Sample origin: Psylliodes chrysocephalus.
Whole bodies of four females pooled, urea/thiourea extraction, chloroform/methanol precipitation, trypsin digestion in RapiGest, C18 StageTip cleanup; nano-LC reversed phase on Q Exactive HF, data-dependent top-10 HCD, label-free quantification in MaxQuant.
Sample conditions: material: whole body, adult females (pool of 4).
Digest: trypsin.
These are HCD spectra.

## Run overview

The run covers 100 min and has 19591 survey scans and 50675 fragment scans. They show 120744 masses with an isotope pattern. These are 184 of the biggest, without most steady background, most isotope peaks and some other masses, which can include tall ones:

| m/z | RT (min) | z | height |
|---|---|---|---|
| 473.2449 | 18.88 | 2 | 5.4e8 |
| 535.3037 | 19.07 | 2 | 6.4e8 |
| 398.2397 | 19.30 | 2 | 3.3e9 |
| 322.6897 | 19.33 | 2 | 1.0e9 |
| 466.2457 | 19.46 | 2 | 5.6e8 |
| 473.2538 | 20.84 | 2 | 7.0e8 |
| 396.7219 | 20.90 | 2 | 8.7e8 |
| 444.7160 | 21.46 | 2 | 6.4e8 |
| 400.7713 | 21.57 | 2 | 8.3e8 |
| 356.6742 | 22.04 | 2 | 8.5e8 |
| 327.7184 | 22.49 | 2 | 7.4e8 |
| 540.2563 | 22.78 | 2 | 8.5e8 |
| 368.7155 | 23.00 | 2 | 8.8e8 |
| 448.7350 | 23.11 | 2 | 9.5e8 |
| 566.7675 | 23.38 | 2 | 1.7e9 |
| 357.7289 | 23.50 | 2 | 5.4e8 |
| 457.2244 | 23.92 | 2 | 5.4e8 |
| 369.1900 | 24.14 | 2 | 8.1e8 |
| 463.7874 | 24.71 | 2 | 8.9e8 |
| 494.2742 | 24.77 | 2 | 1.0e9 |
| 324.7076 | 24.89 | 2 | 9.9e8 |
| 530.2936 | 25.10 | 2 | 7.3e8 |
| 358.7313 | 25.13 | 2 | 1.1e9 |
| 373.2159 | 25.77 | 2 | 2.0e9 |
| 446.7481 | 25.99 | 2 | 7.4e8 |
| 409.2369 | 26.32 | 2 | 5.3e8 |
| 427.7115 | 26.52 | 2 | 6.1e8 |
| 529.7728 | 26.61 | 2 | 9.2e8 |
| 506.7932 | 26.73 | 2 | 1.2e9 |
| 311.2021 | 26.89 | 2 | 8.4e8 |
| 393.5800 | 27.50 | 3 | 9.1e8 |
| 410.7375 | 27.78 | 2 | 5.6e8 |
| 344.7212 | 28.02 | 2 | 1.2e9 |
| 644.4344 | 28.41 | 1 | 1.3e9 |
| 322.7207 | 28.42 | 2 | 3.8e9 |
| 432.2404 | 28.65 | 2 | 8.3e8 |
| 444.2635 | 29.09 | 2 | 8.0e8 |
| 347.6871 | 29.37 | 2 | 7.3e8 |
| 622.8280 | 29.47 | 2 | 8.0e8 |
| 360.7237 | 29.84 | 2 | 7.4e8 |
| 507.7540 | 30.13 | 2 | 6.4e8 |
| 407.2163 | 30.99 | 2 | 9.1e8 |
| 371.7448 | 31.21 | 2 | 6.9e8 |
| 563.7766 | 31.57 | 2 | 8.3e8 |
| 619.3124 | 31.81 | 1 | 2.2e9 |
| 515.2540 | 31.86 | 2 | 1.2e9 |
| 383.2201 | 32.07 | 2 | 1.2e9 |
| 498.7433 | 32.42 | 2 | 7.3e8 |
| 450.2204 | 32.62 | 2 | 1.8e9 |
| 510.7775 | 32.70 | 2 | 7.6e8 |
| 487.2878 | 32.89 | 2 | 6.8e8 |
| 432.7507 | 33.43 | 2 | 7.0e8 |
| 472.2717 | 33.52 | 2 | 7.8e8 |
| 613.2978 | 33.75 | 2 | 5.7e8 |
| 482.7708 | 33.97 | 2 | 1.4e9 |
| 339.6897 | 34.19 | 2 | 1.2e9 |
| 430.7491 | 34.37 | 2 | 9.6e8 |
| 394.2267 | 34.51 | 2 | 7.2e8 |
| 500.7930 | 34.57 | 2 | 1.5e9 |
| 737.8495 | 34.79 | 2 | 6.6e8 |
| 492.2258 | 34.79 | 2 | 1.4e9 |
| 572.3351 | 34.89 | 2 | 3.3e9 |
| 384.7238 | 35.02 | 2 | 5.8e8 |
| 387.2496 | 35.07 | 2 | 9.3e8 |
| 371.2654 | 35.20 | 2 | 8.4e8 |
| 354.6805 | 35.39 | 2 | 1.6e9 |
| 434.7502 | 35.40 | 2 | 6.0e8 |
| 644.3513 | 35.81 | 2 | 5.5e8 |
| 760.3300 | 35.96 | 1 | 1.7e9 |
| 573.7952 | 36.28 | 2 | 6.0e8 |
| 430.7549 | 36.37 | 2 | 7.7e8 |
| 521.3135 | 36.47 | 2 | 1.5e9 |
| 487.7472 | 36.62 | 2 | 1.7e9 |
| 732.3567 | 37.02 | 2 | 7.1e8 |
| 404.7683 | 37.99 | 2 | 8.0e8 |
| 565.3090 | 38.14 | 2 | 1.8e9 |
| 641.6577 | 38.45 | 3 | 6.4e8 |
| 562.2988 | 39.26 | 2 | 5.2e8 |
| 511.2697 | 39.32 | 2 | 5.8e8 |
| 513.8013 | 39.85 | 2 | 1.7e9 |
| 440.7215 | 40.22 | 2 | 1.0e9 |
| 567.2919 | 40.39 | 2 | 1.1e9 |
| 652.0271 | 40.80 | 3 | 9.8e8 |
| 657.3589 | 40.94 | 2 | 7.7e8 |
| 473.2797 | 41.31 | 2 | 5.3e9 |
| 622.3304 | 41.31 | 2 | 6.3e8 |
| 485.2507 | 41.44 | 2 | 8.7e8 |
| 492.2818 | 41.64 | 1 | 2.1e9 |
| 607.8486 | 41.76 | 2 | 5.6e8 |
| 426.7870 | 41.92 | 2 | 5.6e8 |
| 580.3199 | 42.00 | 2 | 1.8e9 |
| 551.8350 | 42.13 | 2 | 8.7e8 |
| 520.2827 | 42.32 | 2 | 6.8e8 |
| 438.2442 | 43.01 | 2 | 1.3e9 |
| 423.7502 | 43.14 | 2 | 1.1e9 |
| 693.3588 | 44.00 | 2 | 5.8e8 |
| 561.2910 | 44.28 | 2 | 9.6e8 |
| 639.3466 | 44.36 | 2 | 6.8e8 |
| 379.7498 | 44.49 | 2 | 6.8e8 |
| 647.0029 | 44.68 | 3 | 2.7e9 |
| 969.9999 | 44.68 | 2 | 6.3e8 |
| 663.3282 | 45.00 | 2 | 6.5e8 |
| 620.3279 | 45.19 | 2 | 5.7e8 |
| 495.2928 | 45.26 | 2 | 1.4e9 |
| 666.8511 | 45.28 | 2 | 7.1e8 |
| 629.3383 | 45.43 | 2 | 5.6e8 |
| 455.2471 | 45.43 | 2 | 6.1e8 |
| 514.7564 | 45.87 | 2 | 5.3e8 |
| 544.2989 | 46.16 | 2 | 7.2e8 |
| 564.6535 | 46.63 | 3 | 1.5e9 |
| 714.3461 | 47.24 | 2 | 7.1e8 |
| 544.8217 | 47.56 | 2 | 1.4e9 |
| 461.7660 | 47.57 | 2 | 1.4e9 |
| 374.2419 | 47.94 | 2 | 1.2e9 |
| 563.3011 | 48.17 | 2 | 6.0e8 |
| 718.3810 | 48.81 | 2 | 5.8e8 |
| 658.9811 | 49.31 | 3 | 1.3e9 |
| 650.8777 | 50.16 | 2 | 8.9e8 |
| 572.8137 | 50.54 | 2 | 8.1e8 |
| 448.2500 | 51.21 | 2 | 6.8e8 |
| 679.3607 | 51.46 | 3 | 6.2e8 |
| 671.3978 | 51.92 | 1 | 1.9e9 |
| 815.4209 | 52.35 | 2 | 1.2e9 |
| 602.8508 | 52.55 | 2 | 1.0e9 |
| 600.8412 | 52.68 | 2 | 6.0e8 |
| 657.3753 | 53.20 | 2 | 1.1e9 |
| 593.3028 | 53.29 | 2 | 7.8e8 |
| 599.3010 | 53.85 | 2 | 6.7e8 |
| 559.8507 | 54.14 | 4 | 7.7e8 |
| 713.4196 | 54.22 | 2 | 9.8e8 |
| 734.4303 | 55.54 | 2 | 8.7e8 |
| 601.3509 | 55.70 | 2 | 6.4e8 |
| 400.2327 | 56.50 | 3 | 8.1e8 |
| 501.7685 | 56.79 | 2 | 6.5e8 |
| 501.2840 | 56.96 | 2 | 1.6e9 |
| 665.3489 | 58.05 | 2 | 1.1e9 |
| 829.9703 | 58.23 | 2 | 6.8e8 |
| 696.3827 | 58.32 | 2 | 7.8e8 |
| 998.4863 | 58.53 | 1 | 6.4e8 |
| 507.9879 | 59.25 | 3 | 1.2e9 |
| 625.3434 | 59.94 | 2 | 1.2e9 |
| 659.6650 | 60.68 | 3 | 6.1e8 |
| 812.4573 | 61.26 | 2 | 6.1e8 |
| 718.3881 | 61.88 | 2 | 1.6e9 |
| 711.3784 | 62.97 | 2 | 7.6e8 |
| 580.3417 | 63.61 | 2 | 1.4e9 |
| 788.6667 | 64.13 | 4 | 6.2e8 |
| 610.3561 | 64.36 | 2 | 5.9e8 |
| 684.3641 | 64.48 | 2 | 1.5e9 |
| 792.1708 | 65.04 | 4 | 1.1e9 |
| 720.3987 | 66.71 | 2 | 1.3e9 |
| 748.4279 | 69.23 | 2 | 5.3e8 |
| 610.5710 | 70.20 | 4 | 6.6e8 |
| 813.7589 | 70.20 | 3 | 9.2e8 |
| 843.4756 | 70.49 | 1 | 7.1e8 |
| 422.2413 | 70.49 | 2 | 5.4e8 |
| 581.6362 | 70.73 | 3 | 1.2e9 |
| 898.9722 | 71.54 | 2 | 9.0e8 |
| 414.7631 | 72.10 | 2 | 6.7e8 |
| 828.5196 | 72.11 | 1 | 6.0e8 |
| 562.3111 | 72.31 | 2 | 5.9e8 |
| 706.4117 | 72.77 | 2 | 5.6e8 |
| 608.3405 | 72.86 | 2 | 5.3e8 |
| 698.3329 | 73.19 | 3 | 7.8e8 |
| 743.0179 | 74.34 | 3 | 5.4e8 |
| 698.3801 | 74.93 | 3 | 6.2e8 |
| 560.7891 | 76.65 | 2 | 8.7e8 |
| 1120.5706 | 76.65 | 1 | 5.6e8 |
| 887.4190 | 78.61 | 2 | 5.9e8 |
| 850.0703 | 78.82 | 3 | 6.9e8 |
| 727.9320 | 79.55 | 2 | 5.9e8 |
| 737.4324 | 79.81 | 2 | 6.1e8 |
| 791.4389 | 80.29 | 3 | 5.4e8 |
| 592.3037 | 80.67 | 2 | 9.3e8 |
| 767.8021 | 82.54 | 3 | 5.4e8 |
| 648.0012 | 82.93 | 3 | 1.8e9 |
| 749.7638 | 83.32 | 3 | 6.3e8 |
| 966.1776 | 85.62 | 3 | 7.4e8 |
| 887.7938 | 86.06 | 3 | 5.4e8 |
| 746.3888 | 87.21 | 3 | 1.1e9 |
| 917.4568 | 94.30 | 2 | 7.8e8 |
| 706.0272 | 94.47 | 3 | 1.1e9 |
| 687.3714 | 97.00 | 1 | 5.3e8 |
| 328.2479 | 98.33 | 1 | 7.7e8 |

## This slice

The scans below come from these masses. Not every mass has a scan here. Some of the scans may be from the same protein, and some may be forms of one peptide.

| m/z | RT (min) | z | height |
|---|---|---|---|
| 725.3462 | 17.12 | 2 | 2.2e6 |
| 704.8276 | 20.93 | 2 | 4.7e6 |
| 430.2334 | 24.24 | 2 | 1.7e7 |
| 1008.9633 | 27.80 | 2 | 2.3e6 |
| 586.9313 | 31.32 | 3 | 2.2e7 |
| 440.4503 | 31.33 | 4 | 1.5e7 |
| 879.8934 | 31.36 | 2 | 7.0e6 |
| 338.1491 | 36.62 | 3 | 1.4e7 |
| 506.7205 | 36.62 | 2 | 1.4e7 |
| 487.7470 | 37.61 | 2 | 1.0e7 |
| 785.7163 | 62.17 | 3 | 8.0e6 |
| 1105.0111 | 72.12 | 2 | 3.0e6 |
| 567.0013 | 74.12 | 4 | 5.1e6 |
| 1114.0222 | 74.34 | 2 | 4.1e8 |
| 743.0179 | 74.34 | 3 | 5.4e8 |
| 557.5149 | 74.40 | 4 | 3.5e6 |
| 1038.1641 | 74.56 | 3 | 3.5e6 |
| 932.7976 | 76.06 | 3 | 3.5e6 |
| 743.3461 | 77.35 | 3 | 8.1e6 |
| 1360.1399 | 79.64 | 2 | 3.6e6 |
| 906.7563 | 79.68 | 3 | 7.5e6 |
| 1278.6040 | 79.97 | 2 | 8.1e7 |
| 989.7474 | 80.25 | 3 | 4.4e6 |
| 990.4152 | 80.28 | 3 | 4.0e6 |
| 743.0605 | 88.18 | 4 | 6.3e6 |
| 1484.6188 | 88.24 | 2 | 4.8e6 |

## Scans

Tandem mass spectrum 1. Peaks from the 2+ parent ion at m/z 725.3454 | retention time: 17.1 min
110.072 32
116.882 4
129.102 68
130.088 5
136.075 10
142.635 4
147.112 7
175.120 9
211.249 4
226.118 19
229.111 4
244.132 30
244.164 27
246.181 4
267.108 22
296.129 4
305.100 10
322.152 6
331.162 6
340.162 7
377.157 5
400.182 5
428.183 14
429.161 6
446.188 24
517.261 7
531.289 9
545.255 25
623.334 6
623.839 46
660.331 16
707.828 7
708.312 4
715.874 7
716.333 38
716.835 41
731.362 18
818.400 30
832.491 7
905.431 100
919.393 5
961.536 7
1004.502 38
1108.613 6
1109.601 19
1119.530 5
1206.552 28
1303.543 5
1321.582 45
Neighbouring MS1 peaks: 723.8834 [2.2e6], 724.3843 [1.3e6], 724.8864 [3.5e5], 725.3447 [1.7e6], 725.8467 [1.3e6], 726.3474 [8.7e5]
Interpretation: KDSDVSSAEENLR
Confidence: 0.99
Identified fragments: 175.120: y1 | 226.118: b2-H2O | 244.132: b2 | 331.162: b3 | 428.183: b4-H2O | 429.161: b4-NH3 | 446.188: b4 | 517.261: a5 | 531.289: y4 | 545.255: b5 | 660.331: y5 | 716.333: precursor-H2O 2+ | 716.835: precursor-NH3 2+ | 731.362: y6 | 818.400: y7 | 905.431: y8 | 919.393: b9 | 1004.502: y9 | 1119.530: y10 | 1206.552: y11 | 1321.582: y12

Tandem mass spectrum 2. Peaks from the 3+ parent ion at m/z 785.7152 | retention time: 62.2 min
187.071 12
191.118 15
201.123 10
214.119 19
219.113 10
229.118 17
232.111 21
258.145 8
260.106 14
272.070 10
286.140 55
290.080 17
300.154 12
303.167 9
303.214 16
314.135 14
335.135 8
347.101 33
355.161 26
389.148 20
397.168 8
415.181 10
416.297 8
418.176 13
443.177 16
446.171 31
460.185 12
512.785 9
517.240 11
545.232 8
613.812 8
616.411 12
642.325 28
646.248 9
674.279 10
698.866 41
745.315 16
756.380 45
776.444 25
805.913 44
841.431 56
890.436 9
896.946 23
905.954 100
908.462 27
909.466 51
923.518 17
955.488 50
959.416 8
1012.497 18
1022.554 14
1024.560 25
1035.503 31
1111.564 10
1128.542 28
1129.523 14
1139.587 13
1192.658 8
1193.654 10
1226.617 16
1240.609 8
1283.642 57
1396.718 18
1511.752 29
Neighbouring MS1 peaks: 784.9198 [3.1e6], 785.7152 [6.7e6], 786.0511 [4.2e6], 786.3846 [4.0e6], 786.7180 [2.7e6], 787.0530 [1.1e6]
Interpretation: VGEC[Carbamidomethyl]VEAVDLGSDTFC[Carbamidomethyl]SLIRK
Confidence: 0.99
Identified fragments: 187.071: GE internal | 201.123: SL internal | 229.118: VE internal | 232.111: C[Carbamidomethyl]V-CO internal | 258.145: a3 | 260.106: C[Carbamidomethyl]V internal | 272.070: EC[Carbamidomethyl]-H2O internal | 286.140: b3 | 290.080: EC[Carbamidomethyl] internal | 300.154: VEA internal | 303.214: y2 | 347.101: GEC[Carbamidomethyl] internal | 389.148: EC[Carbamidomethyl]V internal | 415.181: EAVD internal | 416.297: y3 | 418.176: a4 | 446.171: b4 | 460.185: C[Carbamidomethyl]VEA internal | 512.785: y8 2+ | 613.812: y10 2+ | 616.411: y5 | 642.325: y11 2+ | 674.279: b6 | 698.866: y12 2+ | 745.315: b7 | 756.380: y13 2+ | 776.444: y6 | 805.913: y14 2+ | 841.431: y15 2+ | 896.946: y16-H2O 2+ | 905.954: y16 2+ | 923.518: y7 | 955.488: y17 2+ | 959.416: b9 | 1024.560: y8 | 1035.503: y18 2+ | 1128.542: y20 2+ | 1129.523: b11 | 1139.587: y9 | 1226.617: y10 | 1283.642: y11 | 1396.718: y12 | 1511.752: y13

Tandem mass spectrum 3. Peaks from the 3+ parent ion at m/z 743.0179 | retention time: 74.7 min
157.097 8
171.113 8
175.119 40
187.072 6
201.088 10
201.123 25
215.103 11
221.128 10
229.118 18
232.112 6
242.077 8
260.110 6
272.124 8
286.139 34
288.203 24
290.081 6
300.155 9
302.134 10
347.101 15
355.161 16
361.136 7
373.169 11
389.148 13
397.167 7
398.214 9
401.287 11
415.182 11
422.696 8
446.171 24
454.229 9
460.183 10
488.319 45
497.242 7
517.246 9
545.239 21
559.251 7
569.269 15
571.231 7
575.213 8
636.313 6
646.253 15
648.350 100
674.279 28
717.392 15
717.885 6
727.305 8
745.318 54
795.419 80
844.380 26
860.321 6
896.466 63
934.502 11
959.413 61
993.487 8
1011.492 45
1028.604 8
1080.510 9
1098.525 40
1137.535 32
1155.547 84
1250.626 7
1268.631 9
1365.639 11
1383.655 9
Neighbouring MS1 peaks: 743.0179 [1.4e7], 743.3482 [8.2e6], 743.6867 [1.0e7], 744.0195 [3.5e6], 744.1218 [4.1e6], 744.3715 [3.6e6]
Relative to scan 2, this peptide measures about 128.09 Da lighter. The peaks in common include scan 2's b3, b4, b6, b7 and b9. Moved by the same mass: that scan's y2 to 175.119 (y1 here), y3 to 288.203 (y2 here), y5 to 488.319 (y4 here), y6 to 648.350 (y5 here), y7 to 795.419 (y6 here).
Interpretation: VGEC[Carbamidomethyl]VEAVDLGSDTFC[Carbamidomethyl]SLIR
Confidence: 0.99
Identified fragments: 157.097: b2 | 171.113: AV internal | 175.119: y1 | 187.072: GE internal | 201.088: EA internal | 201.123: SL internal | 215.103: VD internal | 229.118: VE internal | 286.139: b3 | 288.203: y2 | 290.081: EC[Carbamidomethyl] internal | 300.155: VEA internal | 347.101: GEC[Carbamidomethyl] internal | 361.136: GSDT internal | 373.169: DLGS internal | 389.148: EC[Carbamidomethyl]V internal | 398.214: y6 2+ | 401.287: y3 | 415.182: EAVD internal | 446.171: b4 | 460.183: C[Carbamidomethyl]VEA internal | 488.319: y4 | 497.242: y8-H2O 2+ | 517.246: a5 | 545.239: b5 | 569.269: y10-H2O 2+ | 648.350: y5 | 674.279: b6 | 727.305: b7-H2O | 745.318: b7 | 795.419: y6 | 844.380: b8 | 896.466: y7 | 959.413: b9 | 993.487: y8-H2O | 1011.492: y8 | 1080.510: y9-H2O | 1098.525: y9 | 1137.535: y10-H2O | 1155.547: y10 | 1250.626: y11-H2O | 1268.631: y11 | 1365.639: y12-H2O | 1383.655: y12

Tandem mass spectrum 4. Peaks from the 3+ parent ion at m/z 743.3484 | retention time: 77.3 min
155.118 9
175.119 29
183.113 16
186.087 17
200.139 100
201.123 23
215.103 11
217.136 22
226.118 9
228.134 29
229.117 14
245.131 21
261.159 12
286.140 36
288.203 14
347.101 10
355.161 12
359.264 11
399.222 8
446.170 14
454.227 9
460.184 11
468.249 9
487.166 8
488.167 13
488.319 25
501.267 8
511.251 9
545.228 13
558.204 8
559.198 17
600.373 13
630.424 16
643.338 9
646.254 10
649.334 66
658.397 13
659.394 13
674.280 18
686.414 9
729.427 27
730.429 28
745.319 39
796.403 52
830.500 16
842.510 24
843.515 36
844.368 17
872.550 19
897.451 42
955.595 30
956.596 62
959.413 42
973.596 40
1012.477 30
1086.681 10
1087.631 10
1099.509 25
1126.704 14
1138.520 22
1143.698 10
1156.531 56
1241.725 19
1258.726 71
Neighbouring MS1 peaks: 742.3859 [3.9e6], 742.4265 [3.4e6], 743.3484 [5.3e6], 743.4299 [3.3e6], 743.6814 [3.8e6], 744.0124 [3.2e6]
Interpretation: unidentified

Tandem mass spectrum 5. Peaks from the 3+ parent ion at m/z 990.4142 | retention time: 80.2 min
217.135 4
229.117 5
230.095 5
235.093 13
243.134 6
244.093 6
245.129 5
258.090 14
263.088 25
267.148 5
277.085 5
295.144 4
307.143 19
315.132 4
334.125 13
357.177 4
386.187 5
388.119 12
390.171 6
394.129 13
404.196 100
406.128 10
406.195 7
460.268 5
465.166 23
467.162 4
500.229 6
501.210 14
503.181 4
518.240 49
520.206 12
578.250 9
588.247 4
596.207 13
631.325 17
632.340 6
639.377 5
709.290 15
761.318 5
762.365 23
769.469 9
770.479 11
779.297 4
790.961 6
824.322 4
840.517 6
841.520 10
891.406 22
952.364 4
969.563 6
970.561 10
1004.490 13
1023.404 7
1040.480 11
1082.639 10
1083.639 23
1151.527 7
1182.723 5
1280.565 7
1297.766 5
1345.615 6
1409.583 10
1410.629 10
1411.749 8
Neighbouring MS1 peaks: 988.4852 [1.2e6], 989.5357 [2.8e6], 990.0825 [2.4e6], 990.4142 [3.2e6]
Interpretation: MMMAMIDQAC[Carbamidomethyl]SSTVEEM[Oxidation]LEMLNPC[Carbamidomethyl]K isolated at M+3
Confidence: 0.98
Identified fragments: 229.117: ID internal | 230.095: PC[Carbamidomethyl]-CO internal | 235.093: a2 | 243.134: LE internal | 244.093: DQ internal | 258.090: PC[Carbamidomethyl] internal | 263.088: b2 | 277.085: EM[Oxidation] internal | 307.143: y2 | 315.132: DQA internal | 334.125: MMA internal | 357.177: IDQ internal | 386.187: y3-H2O | 388.119: EEM[Oxidation]-H2O internal | 390.171: EM[Oxidation]L internal | 394.129: b3 | 404.196: y3 | 406.128: EEM[Oxidation] internal | 465.166: b4 | 500.229: y4-H2O | 501.210: y4-NH3 | 518.240: y4 | 596.207: b5 | 631.325: y5 | 709.290: b6 | 762.365: y6 | 824.322: b7 | 891.406: y7 | 1004.490: y8 | 1023.404: b9 | 1151.527: y9 | 1280.565: y10 | 1345.615: y11-CH4SO

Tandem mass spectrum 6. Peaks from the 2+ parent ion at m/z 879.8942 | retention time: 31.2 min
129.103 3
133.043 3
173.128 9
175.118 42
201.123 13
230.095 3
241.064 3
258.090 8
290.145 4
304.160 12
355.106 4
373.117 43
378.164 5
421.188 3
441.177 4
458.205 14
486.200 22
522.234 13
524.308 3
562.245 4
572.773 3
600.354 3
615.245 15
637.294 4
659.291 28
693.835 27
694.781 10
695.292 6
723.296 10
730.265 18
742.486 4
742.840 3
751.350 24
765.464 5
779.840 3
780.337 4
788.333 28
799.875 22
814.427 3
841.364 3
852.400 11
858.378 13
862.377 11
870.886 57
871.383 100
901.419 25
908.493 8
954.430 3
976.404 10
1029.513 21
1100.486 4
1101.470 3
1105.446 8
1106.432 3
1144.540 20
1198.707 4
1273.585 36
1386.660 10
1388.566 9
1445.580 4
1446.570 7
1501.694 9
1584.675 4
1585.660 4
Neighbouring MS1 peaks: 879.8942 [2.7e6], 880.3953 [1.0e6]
Interpretation: C[Carbamidomethyl]PDIEDKIEHTMDR
Confidence: 0.99
Identified fragments: 133.043: a1 | 175.118: y1 | 230.095: a2 | 258.090: b2 | 290.145: y2 | 355.106: b3-H2O | 373.117: b3 | 421.188: y3 | 458.205: a4 | 486.200: b4 | 522.234: y4 | 572.773: y9 2+ | 615.245: b5 | 637.294: y10 2+ | 659.291: y5 | 693.835: y11 2+ | 730.265: b6 | 742.840: y12-NH3 2+ | 751.350: y12 2+ | 788.333: y6 | 799.875: y13 2+ | 870.886: precursor-H2O 2+ | 871.383: precursor-NH3 2+ | 901.419: y7 | 954.430: b8-NH3 | 1029.513: y8 | 1100.486: b9 | 1144.540: y9 | 1273.585: y10 | 1386.660: y11 | 1501.694: y12 | 1584.675: b13

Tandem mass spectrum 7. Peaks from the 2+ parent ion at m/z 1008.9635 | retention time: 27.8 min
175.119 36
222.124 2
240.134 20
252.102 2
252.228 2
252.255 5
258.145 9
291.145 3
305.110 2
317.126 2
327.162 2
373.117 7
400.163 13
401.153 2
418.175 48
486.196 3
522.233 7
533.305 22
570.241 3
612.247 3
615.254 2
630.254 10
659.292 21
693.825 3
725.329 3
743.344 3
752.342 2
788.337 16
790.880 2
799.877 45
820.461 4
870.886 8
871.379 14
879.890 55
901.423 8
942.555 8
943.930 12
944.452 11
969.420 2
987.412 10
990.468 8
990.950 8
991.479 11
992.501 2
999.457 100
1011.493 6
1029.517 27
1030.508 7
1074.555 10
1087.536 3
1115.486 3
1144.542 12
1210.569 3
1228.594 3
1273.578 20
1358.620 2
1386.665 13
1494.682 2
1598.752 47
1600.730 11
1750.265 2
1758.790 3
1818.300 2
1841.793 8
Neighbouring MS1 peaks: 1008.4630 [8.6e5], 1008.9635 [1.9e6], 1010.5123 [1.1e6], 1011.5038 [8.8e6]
Interpretation: EKC[Carbamidomethyl]PDIEDKIEHTMDR isolated at M+1
Confidence: 0.99
Identified fragments: 175.119: y1 | 240.134: b2-H2O | 258.145: b2 | 373.117: C[Carbamidomethyl]PD internal | 400.163: b3-H2O | 401.153: b3-NH3 | 418.175: b3 | 522.233: y4 | 570.241: PDIED internal | 612.247: b5-H2O | 630.254: b5 | 659.292: y5 | 693.825: y11 2+ | 725.329: b6-H2O | 743.344: b6 | 788.337: y6 | 790.880: y13-H2O 2+ | 799.877: y13 2+ | 870.886: y14-H2O 2+ | 871.379: y14-NH3 2+ | 879.890: y14 2+ | 901.423: y7 | 943.930: y15 2+ | 987.412: b8 | 999.457: precursor-H2O 2+ | 1011.493: y8-H2O | 1029.517: y8 | 1115.486: b9 | 1144.542: y9 | 1210.569: b10-H2O | 1228.594: b10 | 1273.578: y10 | 1386.665: y11 | 1494.682: b12 | 1598.752: y13 | 1758.790: y14 | 1841.793: b15

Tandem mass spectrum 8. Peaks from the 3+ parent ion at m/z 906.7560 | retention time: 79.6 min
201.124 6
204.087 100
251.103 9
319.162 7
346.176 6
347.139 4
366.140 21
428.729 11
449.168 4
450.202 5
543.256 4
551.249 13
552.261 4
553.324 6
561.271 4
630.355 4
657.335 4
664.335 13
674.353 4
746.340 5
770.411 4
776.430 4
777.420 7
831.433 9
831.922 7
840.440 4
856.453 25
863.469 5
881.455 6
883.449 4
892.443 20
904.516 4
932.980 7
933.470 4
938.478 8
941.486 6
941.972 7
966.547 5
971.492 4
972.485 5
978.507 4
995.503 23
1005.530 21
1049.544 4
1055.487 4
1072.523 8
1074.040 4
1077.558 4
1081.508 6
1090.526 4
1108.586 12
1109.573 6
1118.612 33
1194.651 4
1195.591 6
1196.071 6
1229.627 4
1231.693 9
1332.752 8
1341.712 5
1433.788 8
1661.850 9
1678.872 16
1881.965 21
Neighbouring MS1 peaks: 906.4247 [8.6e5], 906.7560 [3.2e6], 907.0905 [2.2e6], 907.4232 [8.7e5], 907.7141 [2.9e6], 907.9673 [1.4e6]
Interpretation: MNTTILLDIITMGDK with an N-glycan of about 1038 Da, composition not settled, taking the precursor as the M+1 isotope peak
Confidence: 0.90
Identified fragments: 204.087: ox HexNAc | 319.162: y3 | 347.139: b3 | 366.140: ox HexHexNAc | 450.202: y4 | 543.256: b5-H2O | 551.249: y5 | 561.271: b5 | 657.335: b6-NH3 | 664.335: y6 | 674.353: b6 | 770.411: b7-NH3 | 777.420: y7 | 892.443: y8 | 941.486: Y1 2+ | 1005.530: y9 | 1118.612: y10 | 1231.693: y11 | 1332.752: y12 | 1433.788: y13 | 1678.872: Y0 | 1881.965: Y1

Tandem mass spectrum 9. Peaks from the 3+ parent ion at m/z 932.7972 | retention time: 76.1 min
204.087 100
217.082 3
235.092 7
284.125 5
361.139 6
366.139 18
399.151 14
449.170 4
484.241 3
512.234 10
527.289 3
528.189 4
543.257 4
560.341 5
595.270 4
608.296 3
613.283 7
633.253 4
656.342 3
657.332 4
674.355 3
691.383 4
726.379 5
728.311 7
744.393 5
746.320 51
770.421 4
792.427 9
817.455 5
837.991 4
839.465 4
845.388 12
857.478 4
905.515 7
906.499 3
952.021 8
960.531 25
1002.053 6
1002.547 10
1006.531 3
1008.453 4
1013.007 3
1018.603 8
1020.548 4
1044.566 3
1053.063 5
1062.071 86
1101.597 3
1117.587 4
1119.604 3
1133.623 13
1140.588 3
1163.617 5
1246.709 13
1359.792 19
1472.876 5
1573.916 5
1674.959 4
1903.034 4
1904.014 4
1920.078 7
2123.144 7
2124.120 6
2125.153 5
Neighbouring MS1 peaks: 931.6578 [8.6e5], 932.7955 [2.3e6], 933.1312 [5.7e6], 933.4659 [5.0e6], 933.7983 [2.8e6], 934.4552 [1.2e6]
Interpretation: MNTTILLDIITMGDKIK with an N-glycan of about 876 Da, composition not settled
Confidence: 0.90
Identified fragments: 204.087: ox HexNAc | 366.139: ox HexHexNAc | 528.189: ox Hex2HexNAc | 543.257: b5-H2O | 560.341: y5 | 656.342: b6-H2O | 657.332: b6-NH3 | 674.355: b6 | 691.383: y6 | 770.421: b7-NH3 | 792.427: y7 | 837.991: y15 2+ | 905.515: y8 | 960.531: Y0 2+ | 1018.603: y9 | 1062.071: Y1 2+ | 1133.623: y10 | 1163.617: Y2 2+ | 1246.709: y11 | 1359.792: y12 | 1472.876: y13 | 1573.916: y14 | 1674.959: y15 | 1920.078: Y0 | 2123.144: Y1

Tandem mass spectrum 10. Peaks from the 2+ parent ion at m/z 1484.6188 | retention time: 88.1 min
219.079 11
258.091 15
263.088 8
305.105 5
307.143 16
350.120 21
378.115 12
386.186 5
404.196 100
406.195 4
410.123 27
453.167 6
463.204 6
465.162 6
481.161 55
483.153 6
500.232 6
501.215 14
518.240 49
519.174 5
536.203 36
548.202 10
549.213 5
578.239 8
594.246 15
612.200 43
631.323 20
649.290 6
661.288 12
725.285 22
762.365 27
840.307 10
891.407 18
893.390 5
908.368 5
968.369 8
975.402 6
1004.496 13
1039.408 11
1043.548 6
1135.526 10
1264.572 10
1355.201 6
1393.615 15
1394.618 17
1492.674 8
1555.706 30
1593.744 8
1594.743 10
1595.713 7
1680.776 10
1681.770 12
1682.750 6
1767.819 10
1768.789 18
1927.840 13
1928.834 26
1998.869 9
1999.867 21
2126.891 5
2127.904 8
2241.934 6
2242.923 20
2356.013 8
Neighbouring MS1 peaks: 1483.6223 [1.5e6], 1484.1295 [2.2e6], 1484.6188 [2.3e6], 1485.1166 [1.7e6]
Interpretation: MMM[Oxidation]AMIDQAC[Carbamidomethyl]SSTVEEMLEMLNPC[Carbamidomethyl]K isolated at M+2
Confidence: 0.75
Could also be: M[Oxidation]MMAMIDQAC[Carbamidomethyl]SSTVEEMLEMLNPC[Carbamidomethyl]K isolated at M+2 [0.15]; MM[Oxidation]MAMIDQAC[Carbamidomethyl]SSTVEEMLEMLNPC[Carbamidomethyl]K isolated at M+2 [0.05]
Identified fragments (top candidate): 219.079: M[Oxidation]A internal | 258.091: PC[Carbamidomethyl] internal | 263.088: b2 | 307.143: y2 | 350.120: MM[Oxidation]A internal | 386.186: y3-H2O | 404.196: y3 | 410.123: b3 | 453.167: a4 | 463.204: M[Oxidation]AMI internal | 481.161: b4 | 500.232: y4-H2O | 501.215: y4-NH3 | 518.240: y4 | 548.202: b5-CH4SO | 612.200: b5 | 631.323: y5 | 661.288: b6-CH4SO | 725.285: b6 | 762.365: y6 | 840.307: b7 | 891.407: y7 | 968.369: b8 | 1004.496: y8 | 1039.408: b9 | 1135.526: y9 | 1264.572: y10 | 1393.615: y11 | 1394.618: y11 iso1 | 1492.674: y12 | 1593.744: y13 | 1594.743: y13 iso1 | 1680.776: y14 | 1681.770: y14 iso1 | 1927.840: y16 | 1928.834: y16 iso1 | 1998.869: y17 | 1999.867: y17 iso1 | 2241.934: y19 | 2242.923: y19 iso1

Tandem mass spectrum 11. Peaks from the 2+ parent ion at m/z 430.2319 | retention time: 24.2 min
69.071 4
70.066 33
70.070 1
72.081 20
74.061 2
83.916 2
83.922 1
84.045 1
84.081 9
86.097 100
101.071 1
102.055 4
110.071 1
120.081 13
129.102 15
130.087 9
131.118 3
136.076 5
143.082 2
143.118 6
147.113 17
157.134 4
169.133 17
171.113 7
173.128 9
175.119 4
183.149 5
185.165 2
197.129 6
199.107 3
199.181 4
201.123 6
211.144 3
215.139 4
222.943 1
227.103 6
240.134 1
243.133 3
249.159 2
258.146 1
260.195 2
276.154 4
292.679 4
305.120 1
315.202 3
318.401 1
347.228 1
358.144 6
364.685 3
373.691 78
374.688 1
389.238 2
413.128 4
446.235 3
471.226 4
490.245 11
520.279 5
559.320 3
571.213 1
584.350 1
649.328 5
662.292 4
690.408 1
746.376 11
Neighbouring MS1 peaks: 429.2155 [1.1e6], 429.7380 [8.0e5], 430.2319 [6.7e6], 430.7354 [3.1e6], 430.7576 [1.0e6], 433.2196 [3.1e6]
Interpretation: IPEMIEK
Confidence: 0.99
Identified fragments: 70.066: P immonium | 84.045: E-H2O immonium | 84.081: K-NH3 immonium | 86.097: L/I immonium | 102.055: E immonium | 129.102: y1-H2O | 130.087: y1-NH3 | 147.113: y1 | 183.149: a2 | 199.107: PE-CO internal | 211.144: b2 | 215.139: IE-CO internal | 227.103: PE internal | 243.133: IE internal | 258.146: y2-H2O | 276.154: y2 | 358.144: PEM internal | 364.685: y6-H2O 2+ | 373.691: y6 2+ | 389.238: y3 | 471.226: b4 | 520.279: y4 | 649.328: y5 | 746.376: y6

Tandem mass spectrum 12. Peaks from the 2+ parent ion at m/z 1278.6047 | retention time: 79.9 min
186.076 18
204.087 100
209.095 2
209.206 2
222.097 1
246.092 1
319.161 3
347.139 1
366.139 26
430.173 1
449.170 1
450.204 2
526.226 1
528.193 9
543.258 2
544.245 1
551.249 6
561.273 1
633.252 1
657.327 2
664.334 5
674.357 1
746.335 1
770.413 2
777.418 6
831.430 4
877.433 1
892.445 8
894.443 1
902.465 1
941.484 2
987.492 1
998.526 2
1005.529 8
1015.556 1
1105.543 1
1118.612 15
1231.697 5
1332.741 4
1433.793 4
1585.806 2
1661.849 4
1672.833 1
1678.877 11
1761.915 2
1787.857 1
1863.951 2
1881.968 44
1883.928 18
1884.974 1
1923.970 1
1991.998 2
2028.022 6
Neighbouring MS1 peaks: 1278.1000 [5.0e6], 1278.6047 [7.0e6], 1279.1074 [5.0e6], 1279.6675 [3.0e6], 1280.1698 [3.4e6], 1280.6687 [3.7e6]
Interpretation: MN[Glycan:HexNAc2Hex2Fuc1]TTILLDIITMGDK isolated at M+1
Confidence: 0.90
Identified fragments: 186.076: ox HexNAc-H2O | 204.087: ox HexNAc | 246.092: b2 | 319.161: y3 | 347.139: b3 | 366.139: ox HexHexNAc | 430.173: b4-H2O | 450.204: y4 | 528.193: ox Hex2HexNAc | 543.258: b5-H2O | 544.245: b5-NH3 | 551.249: y5 | 561.273: b5 | 657.327: b6-NH3 | 664.334: y6 | 674.357: b6 | 770.413: b7-NH3 | 777.418: y7 | 892.445: y8 | 902.465: b8 | 941.484: Y1 2+ | 998.526: b9-NH3 | 1005.529: y9 | 1015.556: b9 | 1118.612: y10 | 1231.697: y11 | 1332.741: y12 | 1433.793: y13 | 1678.877: Y0 | 1881.968: Y1 | 2028.022: Y1+Fuc

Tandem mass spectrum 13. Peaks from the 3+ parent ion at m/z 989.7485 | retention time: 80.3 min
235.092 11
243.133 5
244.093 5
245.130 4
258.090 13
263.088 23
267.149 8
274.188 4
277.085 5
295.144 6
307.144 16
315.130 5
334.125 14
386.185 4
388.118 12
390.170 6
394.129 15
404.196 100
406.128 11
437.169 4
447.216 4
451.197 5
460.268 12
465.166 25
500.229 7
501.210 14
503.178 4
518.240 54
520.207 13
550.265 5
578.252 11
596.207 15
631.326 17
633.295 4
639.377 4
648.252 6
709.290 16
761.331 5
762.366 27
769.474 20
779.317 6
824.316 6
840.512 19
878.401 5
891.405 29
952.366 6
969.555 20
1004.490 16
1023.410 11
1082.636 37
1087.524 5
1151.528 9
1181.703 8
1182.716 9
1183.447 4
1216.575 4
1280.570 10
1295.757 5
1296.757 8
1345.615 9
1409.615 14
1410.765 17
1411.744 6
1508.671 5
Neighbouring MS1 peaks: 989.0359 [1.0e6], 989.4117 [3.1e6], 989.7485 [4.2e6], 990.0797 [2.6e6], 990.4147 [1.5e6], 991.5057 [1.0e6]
Interpretation: MMMAMIDQAC[Carbamidomethyl]SSTVEEM[Oxidation]LEMLNPC[Carbamidomethyl]K isolated at M+1
Confidence: 0.99
Identified fragments: 235.092: a2 | 243.133: LE internal | 244.093: DQ internal | 245.130: MI internal | 258.090: PC[Carbamidomethyl] internal | 263.088: b2 | 277.085: EM[Oxidation] internal | 307.144: y2 | 315.130: DQA internal | 334.125: MMA internal | 386.185: y3-H2O | 388.118: EEM[Oxidation]-H2O internal | 390.170: EM[Oxidation]L internal | 394.129: b3 | 404.196: y3 | 406.128: EEM[Oxidation] internal | 437.169: a4 | 465.166: b4 | 500.229: y4-H2O | 501.210: y4-NH3 | 518.240: y4 | 596.207: b5 | 631.326: y5 | 709.290: b6 | 762.366: y6 | 824.316: b7 | 891.405: y7 | 1004.490: y8 | 1023.410: b9 | 1087.524: y9-CH4SO | 1151.528: y9 | 1183.447: b10 | 1216.575: y10-CH4SO | 1280.570: y10 | 1345.615: y11-CH4SO | 1409.615: y11 | 1508.671: y12

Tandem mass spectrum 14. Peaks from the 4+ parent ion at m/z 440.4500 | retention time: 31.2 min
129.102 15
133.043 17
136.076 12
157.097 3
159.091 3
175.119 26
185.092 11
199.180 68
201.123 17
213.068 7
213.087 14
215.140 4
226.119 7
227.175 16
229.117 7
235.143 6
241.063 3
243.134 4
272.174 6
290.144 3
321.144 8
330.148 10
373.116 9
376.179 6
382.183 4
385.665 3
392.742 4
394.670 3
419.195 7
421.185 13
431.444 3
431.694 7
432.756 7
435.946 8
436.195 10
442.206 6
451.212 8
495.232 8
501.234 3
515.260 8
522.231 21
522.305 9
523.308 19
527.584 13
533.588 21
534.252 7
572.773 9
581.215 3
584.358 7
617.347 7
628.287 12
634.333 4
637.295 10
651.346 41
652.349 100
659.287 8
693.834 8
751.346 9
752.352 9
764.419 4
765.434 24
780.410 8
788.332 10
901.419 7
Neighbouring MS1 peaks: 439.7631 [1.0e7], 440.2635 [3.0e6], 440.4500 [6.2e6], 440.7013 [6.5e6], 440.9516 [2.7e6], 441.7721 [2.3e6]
The same neutral mass as scan 6, in a different charge state and at about the same time. The peaks in common include that scan's y4, y5, y6, y7, y9 2+, y10 2+, y11 2+ and y12 2+.
Interpretation: C[Carbamidomethyl]PDIEDKIEHTMDR
Confidence: 0.99
Identified fragments: 133.043: a1 | 175.119: y1 | 290.144: y2 | 321.144: y5-H2O 2+ | 330.148: y5 2+ | 373.116: b3 | 376.179: y12 4+ | 382.183: y9 3+ | 385.665: y6-H2O 2+ | 394.670: y6 2+ | 421.185: y3 | 435.946: precursor-H2O 4+ | 436.195: precursor-NH3 4+ | 442.206: y7-H2O 2+ | 451.212: y7 2+ | 501.234: y12 3+ | 515.260: y8 2+ | 522.231: y4 | 533.588: y13 3+ | 572.773: y9 2+ | 628.287: y10-H2O 2+ | 637.295: y10 2+ | 659.287: y5 | 693.834: y11 2+ | 751.346: y12 2+ | 788.332: y6 | 901.419: y7

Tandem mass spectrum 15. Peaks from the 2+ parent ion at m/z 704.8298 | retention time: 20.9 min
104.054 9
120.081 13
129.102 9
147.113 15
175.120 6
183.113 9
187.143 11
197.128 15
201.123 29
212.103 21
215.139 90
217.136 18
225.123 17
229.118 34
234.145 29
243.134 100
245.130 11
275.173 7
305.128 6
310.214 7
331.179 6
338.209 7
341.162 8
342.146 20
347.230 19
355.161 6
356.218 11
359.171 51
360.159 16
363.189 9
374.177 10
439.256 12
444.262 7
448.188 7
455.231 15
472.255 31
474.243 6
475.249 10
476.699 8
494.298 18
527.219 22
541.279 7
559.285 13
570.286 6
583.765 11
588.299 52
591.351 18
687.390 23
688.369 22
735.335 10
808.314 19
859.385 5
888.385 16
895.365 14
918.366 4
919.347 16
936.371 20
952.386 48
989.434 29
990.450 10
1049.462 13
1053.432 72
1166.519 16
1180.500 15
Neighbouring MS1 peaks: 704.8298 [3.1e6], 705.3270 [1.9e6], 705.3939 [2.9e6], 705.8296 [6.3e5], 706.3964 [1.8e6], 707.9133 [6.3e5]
Interpretation: ELITGC[Carbamidomethyl]M[Oxidation]PQESK
Confidence: 0.99
Identified fragments: 104.054: M immonium | 129.102: y1-H2O | 147.113: y1 | 215.139: a2 | 225.123: b2-H2O | 234.145: y2 | 243.134: b2 | 338.209: b3-H2O | 355.161: PQE internal | 356.218: b3 | 363.189: y3 | 439.256: b4-H2O | 448.188: y7 2+ | 476.699: y8 2+ | 527.219: y9 2+ | 570.286: y5-H2O | 583.765: y10 2+ | 588.299: y5 | 735.335: y6 | 888.385: y8-CH4SO | 895.365: y7 | 952.386: y8 | 989.434: y9-CH4SO | 1053.432: y9 | 1166.519: y10
Likely interfering peptide: EVMIQC[Carbamidomethyl]EEDQK (2+), giving 229.118: b2 | 275.173: y2 | 360.159: b3 | 808.314: y6 | 936.371: y7 | 1049.462: y8 | 1180.500: y9

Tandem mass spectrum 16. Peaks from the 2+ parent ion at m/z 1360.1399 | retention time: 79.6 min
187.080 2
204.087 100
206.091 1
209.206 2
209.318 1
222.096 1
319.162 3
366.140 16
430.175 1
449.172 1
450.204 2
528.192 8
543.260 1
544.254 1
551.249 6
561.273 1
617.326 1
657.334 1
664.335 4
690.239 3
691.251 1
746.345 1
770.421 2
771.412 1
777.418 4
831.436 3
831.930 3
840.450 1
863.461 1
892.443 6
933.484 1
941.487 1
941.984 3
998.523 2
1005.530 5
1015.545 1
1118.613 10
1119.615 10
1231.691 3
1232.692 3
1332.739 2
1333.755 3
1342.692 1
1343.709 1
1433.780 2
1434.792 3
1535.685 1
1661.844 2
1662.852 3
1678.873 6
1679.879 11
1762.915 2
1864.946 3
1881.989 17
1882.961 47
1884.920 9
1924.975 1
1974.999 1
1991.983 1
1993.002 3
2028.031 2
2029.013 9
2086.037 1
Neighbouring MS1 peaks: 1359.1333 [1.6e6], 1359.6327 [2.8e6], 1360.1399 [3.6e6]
Interpretation: MN[Glycan:HexNAc2Hex3Fuc1]TTILLDIITMGDK isolated at M+2
Confidence: 0.90
Identified fragments: 204.087: ox HexNAc | 319.162: y3 | 366.140: ox HexHexNAc | 430.175: b4-H2O | 450.204: y4 | 528.192: ox Hex2HexNAc | 543.260: b5-H2O | 551.249: y5 | 561.273: b5 | 657.334: b6-NH3 | 664.335: y6 | 770.421: b7-NH3 | 777.418: y7 | 892.443: y8 | 941.487: Y1 2+ | 941.984: Y1 2+ iso1 | 998.523: b9-NH3 | 1005.530: y9 | 1015.545: b9 | 1118.613: y10 | 1119.615: y10 iso1 | 1231.691: y11 | 1232.692: y11 iso1 | 1332.739: y12 | 1342.692: b12-H2O | 1343.709: b12-NH3 | 1433.780: y13 | 1434.792: y13 iso1 | 1678.873: Y0 | 1679.879: Y0 iso1 | 2028.031: Y1+Fuc

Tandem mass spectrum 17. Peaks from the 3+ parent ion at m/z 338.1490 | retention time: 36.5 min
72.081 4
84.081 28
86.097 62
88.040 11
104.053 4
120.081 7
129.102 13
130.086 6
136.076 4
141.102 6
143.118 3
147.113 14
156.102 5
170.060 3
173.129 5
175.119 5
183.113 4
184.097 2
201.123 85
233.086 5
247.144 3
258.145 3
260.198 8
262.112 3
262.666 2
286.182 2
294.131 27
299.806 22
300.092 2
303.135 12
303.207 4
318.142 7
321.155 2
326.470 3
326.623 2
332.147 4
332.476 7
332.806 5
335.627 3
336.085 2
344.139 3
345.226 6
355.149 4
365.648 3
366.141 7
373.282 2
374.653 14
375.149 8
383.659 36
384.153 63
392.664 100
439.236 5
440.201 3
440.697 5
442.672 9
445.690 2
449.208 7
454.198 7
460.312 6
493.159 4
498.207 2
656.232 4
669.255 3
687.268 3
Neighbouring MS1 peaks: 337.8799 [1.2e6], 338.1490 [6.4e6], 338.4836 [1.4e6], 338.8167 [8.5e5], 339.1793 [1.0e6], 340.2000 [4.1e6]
Interpretation: DIPEMIEK plus a calcium ion in place of two protons (+37.947 Da), site not determined
Confidence: 0.90
Identified fragments: 84.081: K-NH3 immonium | 86.097: L/I immonium | 88.040: a1 | 104.053: M immonium | 129.102: y1-H2O | 130.086: y1-NH3 | 147.113: y1 | 201.123: a2 | 258.145: y2-H2O | 262.112: y6 3+ | 299.806: y7 3+ | 332.147: precursor-H2O 3+ | 332.476: precursor-NH3 3+ | 335.627: y5-NH3 2+ | 344.139: y5 2+ | 383.659: y6-H2O 2+ | 384.153: y6-NH3 2+ | 392.664: y6 2+ | 440.201: y7-H2O 2+ | 440.697: y7-NH3 2+ | 449.208: y7 2+ | 493.159: b4 | 669.255: y5-H2O | 687.268: y5

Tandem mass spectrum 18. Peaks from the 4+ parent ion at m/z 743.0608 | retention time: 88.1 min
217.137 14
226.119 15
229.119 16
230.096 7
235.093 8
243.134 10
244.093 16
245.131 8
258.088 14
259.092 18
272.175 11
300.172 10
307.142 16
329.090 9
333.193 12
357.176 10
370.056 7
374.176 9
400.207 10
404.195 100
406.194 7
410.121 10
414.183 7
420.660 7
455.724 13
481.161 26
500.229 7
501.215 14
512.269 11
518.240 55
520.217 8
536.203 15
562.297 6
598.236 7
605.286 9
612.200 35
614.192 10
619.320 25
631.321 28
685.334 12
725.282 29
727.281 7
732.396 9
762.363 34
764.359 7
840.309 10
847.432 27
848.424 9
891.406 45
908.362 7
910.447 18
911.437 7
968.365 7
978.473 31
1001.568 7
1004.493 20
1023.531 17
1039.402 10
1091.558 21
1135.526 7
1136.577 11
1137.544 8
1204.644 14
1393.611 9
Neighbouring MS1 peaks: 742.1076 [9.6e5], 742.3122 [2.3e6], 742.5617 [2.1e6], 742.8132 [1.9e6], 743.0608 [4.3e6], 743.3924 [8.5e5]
Interpretation: M[Oxidation]MMAMIDQAC[Carbamidomethyl]SSTVEEMLEMLNPC[Carbamidomethyl]K isolated at M+3
Confidence: 0.50
Could also be: MMM[Oxidation]AMIDQAC[Carbamidomethyl]SSTVEEMLEMLNPC[Carbamidomethyl]K isolated at M+3 [0.25]; MM[Oxidation]MAMIDQAC[Carbamidomethyl]SSTVEEMLEMLNPC[Carbamidomethyl]K isolated at M+3 [0.20]
Identified fragments (top candidate): 217.137: MI-CO internal | 229.119: ID internal | 230.096: PC[Carbamidomethyl]-CO internal | 243.134: LE internal | 244.093: DQ internal | 245.131: MI internal | 258.088: PC[Carbamidomethyl] internal | 259.092: EE internal | 307.142: y2 | 357.176: IDQ internal | 374.176: EML internal | 404.195: y3 | 410.121: b3 | 481.161: b4 | 500.229: y4-H2O | 501.215: y4-NH3 | 518.240: y4 | 612.200: b5 | 631.321: y5 | 725.282: b6 | 762.363: y6 | 840.309: b7 | 891.406: y7 | 968.365: b8 | 1004.493: y8 | 1039.402: b9 | 1135.526: y9 | 1393.611: y11

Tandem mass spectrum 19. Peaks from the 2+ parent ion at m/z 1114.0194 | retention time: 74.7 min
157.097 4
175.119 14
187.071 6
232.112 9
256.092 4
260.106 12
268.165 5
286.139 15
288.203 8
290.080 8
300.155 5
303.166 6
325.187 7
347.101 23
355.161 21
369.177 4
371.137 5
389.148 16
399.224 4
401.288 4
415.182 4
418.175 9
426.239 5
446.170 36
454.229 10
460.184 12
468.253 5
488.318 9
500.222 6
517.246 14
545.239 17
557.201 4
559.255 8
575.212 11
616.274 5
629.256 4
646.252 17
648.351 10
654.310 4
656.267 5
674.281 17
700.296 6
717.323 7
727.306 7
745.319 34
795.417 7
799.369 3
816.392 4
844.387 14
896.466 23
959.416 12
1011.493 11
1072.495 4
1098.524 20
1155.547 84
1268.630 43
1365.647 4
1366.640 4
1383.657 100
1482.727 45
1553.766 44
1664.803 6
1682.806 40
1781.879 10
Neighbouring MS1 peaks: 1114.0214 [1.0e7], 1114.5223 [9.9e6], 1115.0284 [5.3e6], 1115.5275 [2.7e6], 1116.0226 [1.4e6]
Same neutral mass as scan 3, in a different charge state and at about the same time. The peaks in common include that scan's y5, y6, y7, y8, y9, y10, y11 and y12.
Interpretation: VGEC[Carbamidomethyl]VEAVDLGSDTFC[Carbamidomethyl]SLIR
Confidence: 0.99
Identified fragments: 157.097: b2 | 175.119: y1 | 187.071: GE internal | 232.112: C[Carbamidomethyl]V-CO internal | 260.106: C[Carbamidomethyl]V internal | 286.139: b3 | 288.203: y2 | 290.080: EC[Carbamidomethyl] internal | 300.155: VEA internal | 347.101: GEC[Carbamidomethyl] internal | 371.137: EC[Carbamidomethyl]V-H2O internal | 389.148: EC[Carbamidomethyl]V internal | 399.224: VEAV internal | 401.288: y3 | 415.182: EAVD internal | 418.175: a4 | 446.170: b4 | 460.184: C[Carbamidomethyl]VEA internal | 488.318: y4 | 517.246: a5 | 545.239: b5 | 648.351: y5 | 656.267: b6-H2O | 674.281: b6 | 717.323: a7 | 727.306: b7-H2O | 745.319: b7 | 795.417: y6 | 816.392: a8 | 844.387: b8 | 896.466: y7 | 959.416: b9 | 1011.493: y8 | 1072.495: b10 | 1098.524: y9 | 1155.547: y10 | 1268.630: y11 | 1365.647: y12-H2O | 1366.640: y12-NH3 | 1383.657: y12 | 1482.727: y13 | 1553.766: y14 | 1664.803: y15-H2O | 1682.806: y15 | 1781.879: y16

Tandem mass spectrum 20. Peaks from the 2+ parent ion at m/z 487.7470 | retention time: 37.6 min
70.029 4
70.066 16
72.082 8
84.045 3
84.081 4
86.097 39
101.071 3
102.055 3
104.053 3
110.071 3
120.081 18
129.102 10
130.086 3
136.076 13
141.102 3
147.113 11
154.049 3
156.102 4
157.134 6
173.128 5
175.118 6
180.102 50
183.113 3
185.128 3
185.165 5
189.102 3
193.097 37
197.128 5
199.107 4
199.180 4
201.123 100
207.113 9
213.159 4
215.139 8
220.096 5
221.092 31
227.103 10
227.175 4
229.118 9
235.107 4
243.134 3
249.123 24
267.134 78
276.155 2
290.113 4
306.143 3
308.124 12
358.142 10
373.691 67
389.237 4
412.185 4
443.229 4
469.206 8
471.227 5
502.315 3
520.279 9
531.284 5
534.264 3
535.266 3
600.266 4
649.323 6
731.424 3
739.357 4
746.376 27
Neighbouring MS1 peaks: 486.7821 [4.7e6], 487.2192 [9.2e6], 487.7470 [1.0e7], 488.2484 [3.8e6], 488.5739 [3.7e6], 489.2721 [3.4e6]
Relative to scan 17, the neutral mass is about 37.95 Da lighter. The peaks in common include that scan's y1. Moved by the same mass, divided by the ion's charge: that scan's y5 to 649.323, y6 2+ to 373.691.
Interpretation: DIPEMIEK
Confidence: 0.99
Identified fragments: 70.066: P immonium | 84.045: E-H2O immonium | 84.081: K-NH3 immonium | 86.097: L/I immonium | 102.055: E immonium | 104.053: M immonium | 129.102: y1-H2O | 130.086: y1-NH3 | 147.113: y1 | 201.123: a2 | 229.118: b2 | 276.155: y2 | 358.142: PEM internal | 373.691: y6 2+ | 389.237: y3 | 471.227: IPEM internal | 520.279: y4 | 600.266: PEMIE internal | 649.323: y5 | 746.376: y6

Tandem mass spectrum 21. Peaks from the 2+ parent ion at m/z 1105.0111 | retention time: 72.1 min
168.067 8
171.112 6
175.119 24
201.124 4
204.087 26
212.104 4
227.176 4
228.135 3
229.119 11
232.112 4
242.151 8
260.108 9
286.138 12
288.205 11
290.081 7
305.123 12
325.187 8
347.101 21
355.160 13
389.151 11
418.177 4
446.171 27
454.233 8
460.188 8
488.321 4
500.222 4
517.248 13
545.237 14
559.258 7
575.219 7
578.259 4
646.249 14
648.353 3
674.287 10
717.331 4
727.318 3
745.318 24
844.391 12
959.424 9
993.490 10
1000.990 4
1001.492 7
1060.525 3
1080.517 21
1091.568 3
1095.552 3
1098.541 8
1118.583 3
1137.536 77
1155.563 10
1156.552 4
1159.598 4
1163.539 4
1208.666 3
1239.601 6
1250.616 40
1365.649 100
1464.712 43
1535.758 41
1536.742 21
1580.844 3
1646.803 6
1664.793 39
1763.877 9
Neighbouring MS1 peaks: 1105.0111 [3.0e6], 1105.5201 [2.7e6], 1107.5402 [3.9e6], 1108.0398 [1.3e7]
Interpretation: no peptide assigned

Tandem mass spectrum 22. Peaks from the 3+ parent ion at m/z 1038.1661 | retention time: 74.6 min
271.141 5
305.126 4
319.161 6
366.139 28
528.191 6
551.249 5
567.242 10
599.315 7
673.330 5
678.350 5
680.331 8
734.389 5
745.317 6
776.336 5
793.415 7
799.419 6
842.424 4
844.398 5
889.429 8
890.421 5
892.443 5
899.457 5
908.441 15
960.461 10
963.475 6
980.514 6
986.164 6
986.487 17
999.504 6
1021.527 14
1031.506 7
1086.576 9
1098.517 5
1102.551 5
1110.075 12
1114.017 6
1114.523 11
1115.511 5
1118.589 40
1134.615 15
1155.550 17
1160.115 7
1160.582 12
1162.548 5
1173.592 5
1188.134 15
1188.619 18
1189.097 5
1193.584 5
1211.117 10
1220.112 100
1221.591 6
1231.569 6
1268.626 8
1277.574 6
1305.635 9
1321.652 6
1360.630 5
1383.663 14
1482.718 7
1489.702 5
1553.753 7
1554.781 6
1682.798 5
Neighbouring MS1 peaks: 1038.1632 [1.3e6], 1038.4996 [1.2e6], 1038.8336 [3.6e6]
Interpretation: IEHTMDRVGEC[Carbamidomethyl]VEAVDLGSDTFC[Carbamidomethyl]SLIR isolated at M+3
Confidence: 0.90
Identified fragments: 1098.517: y9 | 1114.017: y20 2+ | 1114.523: y20 2+ iso1 | 1155.550: y10 | 1268.626: y11 | 1383.663: y12 | 1482.718: y13 | 1553.753: y14 | 1682.798: y15

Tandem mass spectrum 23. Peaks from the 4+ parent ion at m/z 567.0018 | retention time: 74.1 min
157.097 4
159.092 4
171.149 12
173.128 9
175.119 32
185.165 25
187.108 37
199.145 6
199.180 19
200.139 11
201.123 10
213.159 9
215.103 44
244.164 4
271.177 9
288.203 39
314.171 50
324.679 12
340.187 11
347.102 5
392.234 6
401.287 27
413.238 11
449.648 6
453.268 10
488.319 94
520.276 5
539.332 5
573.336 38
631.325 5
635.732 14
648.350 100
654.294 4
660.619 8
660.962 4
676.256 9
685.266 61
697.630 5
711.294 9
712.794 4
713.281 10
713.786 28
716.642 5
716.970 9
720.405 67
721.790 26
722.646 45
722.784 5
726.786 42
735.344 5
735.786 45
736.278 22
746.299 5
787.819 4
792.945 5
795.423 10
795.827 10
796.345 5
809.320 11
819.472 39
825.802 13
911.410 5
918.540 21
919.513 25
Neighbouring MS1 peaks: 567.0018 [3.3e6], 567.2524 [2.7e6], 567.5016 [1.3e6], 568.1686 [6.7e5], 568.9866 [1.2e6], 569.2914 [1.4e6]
Interpretation: VGEC[Carbamidomethyl]VEAVDLGSDTFC[Carbamidomethyl]SLIR with a calcium ion in place of two protons (+37.947 Da) (unlocalised)
Confidence: 0.40
Identified fragments: 157.097: b2 | 175.119: y1 | 271.177: y2-NH3 | 288.203: y2 | 324.679: y5 2+ | 347.102: GEC[Carbamidomethyl] internal | 401.287: y3 | 488.319: y4 | 631.325: y5-NH3 | 648.350: y5 | 795.423: y6

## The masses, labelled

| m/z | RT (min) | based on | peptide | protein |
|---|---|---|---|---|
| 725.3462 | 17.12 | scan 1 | KDSDVSSAEENLR | Uncharacterized protein (A0A9P0CMK9) |
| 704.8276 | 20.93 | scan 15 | ELITGC[Carbamidomethyl]M[Oxidation]PQESK | Uncharacterized protein (A0A9P0CMK9) |
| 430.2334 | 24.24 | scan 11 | IPEMIEK | Uncharacterized protein (A0A9P0CMK9) |
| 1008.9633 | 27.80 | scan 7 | EKC[Carbamidomethyl]PDIEDKIEHTMDR isolated at M+1 | Uncharacterized protein (A0A9P0CMK9) |
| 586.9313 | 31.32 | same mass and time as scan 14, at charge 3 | C[Carbamidomethyl]PDIEDKIEHTMDR | Uncharacterized protein (A0A9P0CMK9) |
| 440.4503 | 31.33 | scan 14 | C[Carbamidomethyl]PDIEDKIEHTMDR | Uncharacterized protein (A0A9P0CMK9) |
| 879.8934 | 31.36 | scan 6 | C[Carbamidomethyl]PDIEDKIEHTMDR | Uncharacterized protein (A0A9P0CMK9) |
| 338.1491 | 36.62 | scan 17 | DIPEMIEK and a calcium ion in place of two protons (+37.947 Da), position not fixed by the fragments | Uncharacterized protein (A0A9P0CMK9) |
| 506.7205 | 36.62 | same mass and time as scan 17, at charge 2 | DIPEMIEK and a calcium ion in place of two protons (+37.947 Da), position not fixed by the fragments | Uncharacterized protein (A0A9P0CMK9) |
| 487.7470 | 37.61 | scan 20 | DIPEMIEK | Uncharacterized protein (A0A9P0CMK9) |
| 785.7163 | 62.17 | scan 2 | VGEC[Carbamidomethyl]VEAVDLGSDTFC[Carbamidomethyl]SLIRK | Uncharacterized protein (A0A9P0CMK9) |
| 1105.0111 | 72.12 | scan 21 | unknown | - |
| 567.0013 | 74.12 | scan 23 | VGEC[Carbamidomethyl]VEAVDLGSDTFC[Carbamidomethyl]SLIR plus a calcium ion in place of two protons (+37.947 Da), site not determined (only a guess) | Uncharacterized protein (A0A9P0CMK9), if the peptide is right |
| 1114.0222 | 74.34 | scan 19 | VGEC[Carbamidomethyl]VEAVDLGSDTFC[Carbamidomethyl]SLIR | Uncharacterized protein (A0A9P0CMK9) |
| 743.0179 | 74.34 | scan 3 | VGEC[Carbamidomethyl]VEAVDLGSDTFC[Carbamidomethyl]SLIR | Uncharacterized protein (A0A9P0CMK9) |
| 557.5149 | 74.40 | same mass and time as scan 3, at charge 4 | VGEC[Carbamidomethyl]VEAVDLGSDTFC[Carbamidomethyl]SLIR | Uncharacterized protein (A0A9P0CMK9) |
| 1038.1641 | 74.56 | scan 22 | IEHTMDRVGEC[Carbamidomethyl]VEAVDLGSDTFC[Carbamidomethyl]SLIR isolated at M+3 | Uncharacterized protein (A0A9P0CMK9) |
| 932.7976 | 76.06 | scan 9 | MNTTILLDIITMGDKIK carrying about 876 Da of N-glycan of unsettled composition | Uncharacterized protein (A0A9P0CMK9) |
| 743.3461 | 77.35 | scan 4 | unknown | - |
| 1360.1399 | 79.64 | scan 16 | MN[Glycan:HexNAc2Hex3Fuc1]TTILLDIITMGDK isolated at M+2 | Uncharacterized protein (A0A9P0CMK9) |
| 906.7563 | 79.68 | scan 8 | MNTTILLDIITMGDK plus an N-glycan near 1038 Da; its composition is open, taking the precursor as the M+1 isotope peak | Uncharacterized protein (A0A9P0CMK9) |
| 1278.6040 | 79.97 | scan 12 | MN[Glycan:HexNAc2Hex2Fuc1]TTILLDIITMGDK isolated at M+1 | Uncharacterized protein (A0A9P0CMK9) |
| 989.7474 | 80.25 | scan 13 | MMMAMIDQAC[Carbamidomethyl]SSTVEEM[Oxidation]LEMLNPC[Carbamidomethyl]K isolated at M+1 | Uncharacterized protein (A0A9P0CMK9) |
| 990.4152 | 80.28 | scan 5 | MMMAMIDQAC[Carbamidomethyl]SSTVEEM[Oxidation]LEMLNPC[Carbamidomethyl]K isolated at M+3 | Uncharacterized protein (A0A9P0CMK9) |
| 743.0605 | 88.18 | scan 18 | M[Oxidation]MMAMIDQAC[Carbamidomethyl]SSTVEEMLEMLNPC[Carbamidomethyl]K isolated at M+3 (site uncertain) | Uncharacterized protein (A0A9P0CMK9) |
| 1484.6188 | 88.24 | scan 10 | MMM[Oxidation]AMIDQAC[Carbamidomethyl]SSTVEEMLEMLNPC[Carbamidomethyl]K isolated at M+2 (site uncertain) | Uncharacterized protein (A0A9P0CMK9) |

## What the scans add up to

- Scans 1, 2, 3, 5, 6, 7, 8, 9, 10, 11, 12, 13, 14, 15, 16, 17, 18, 19, 20 and 22: 12 peptides of Uncharacterized protein (PSYICH_LOCUS2983, A0A9P0CMK9). These scans cover residues 20-32, 42-95 and 106-150 of its 230 residues. Scan 23 may belong here too.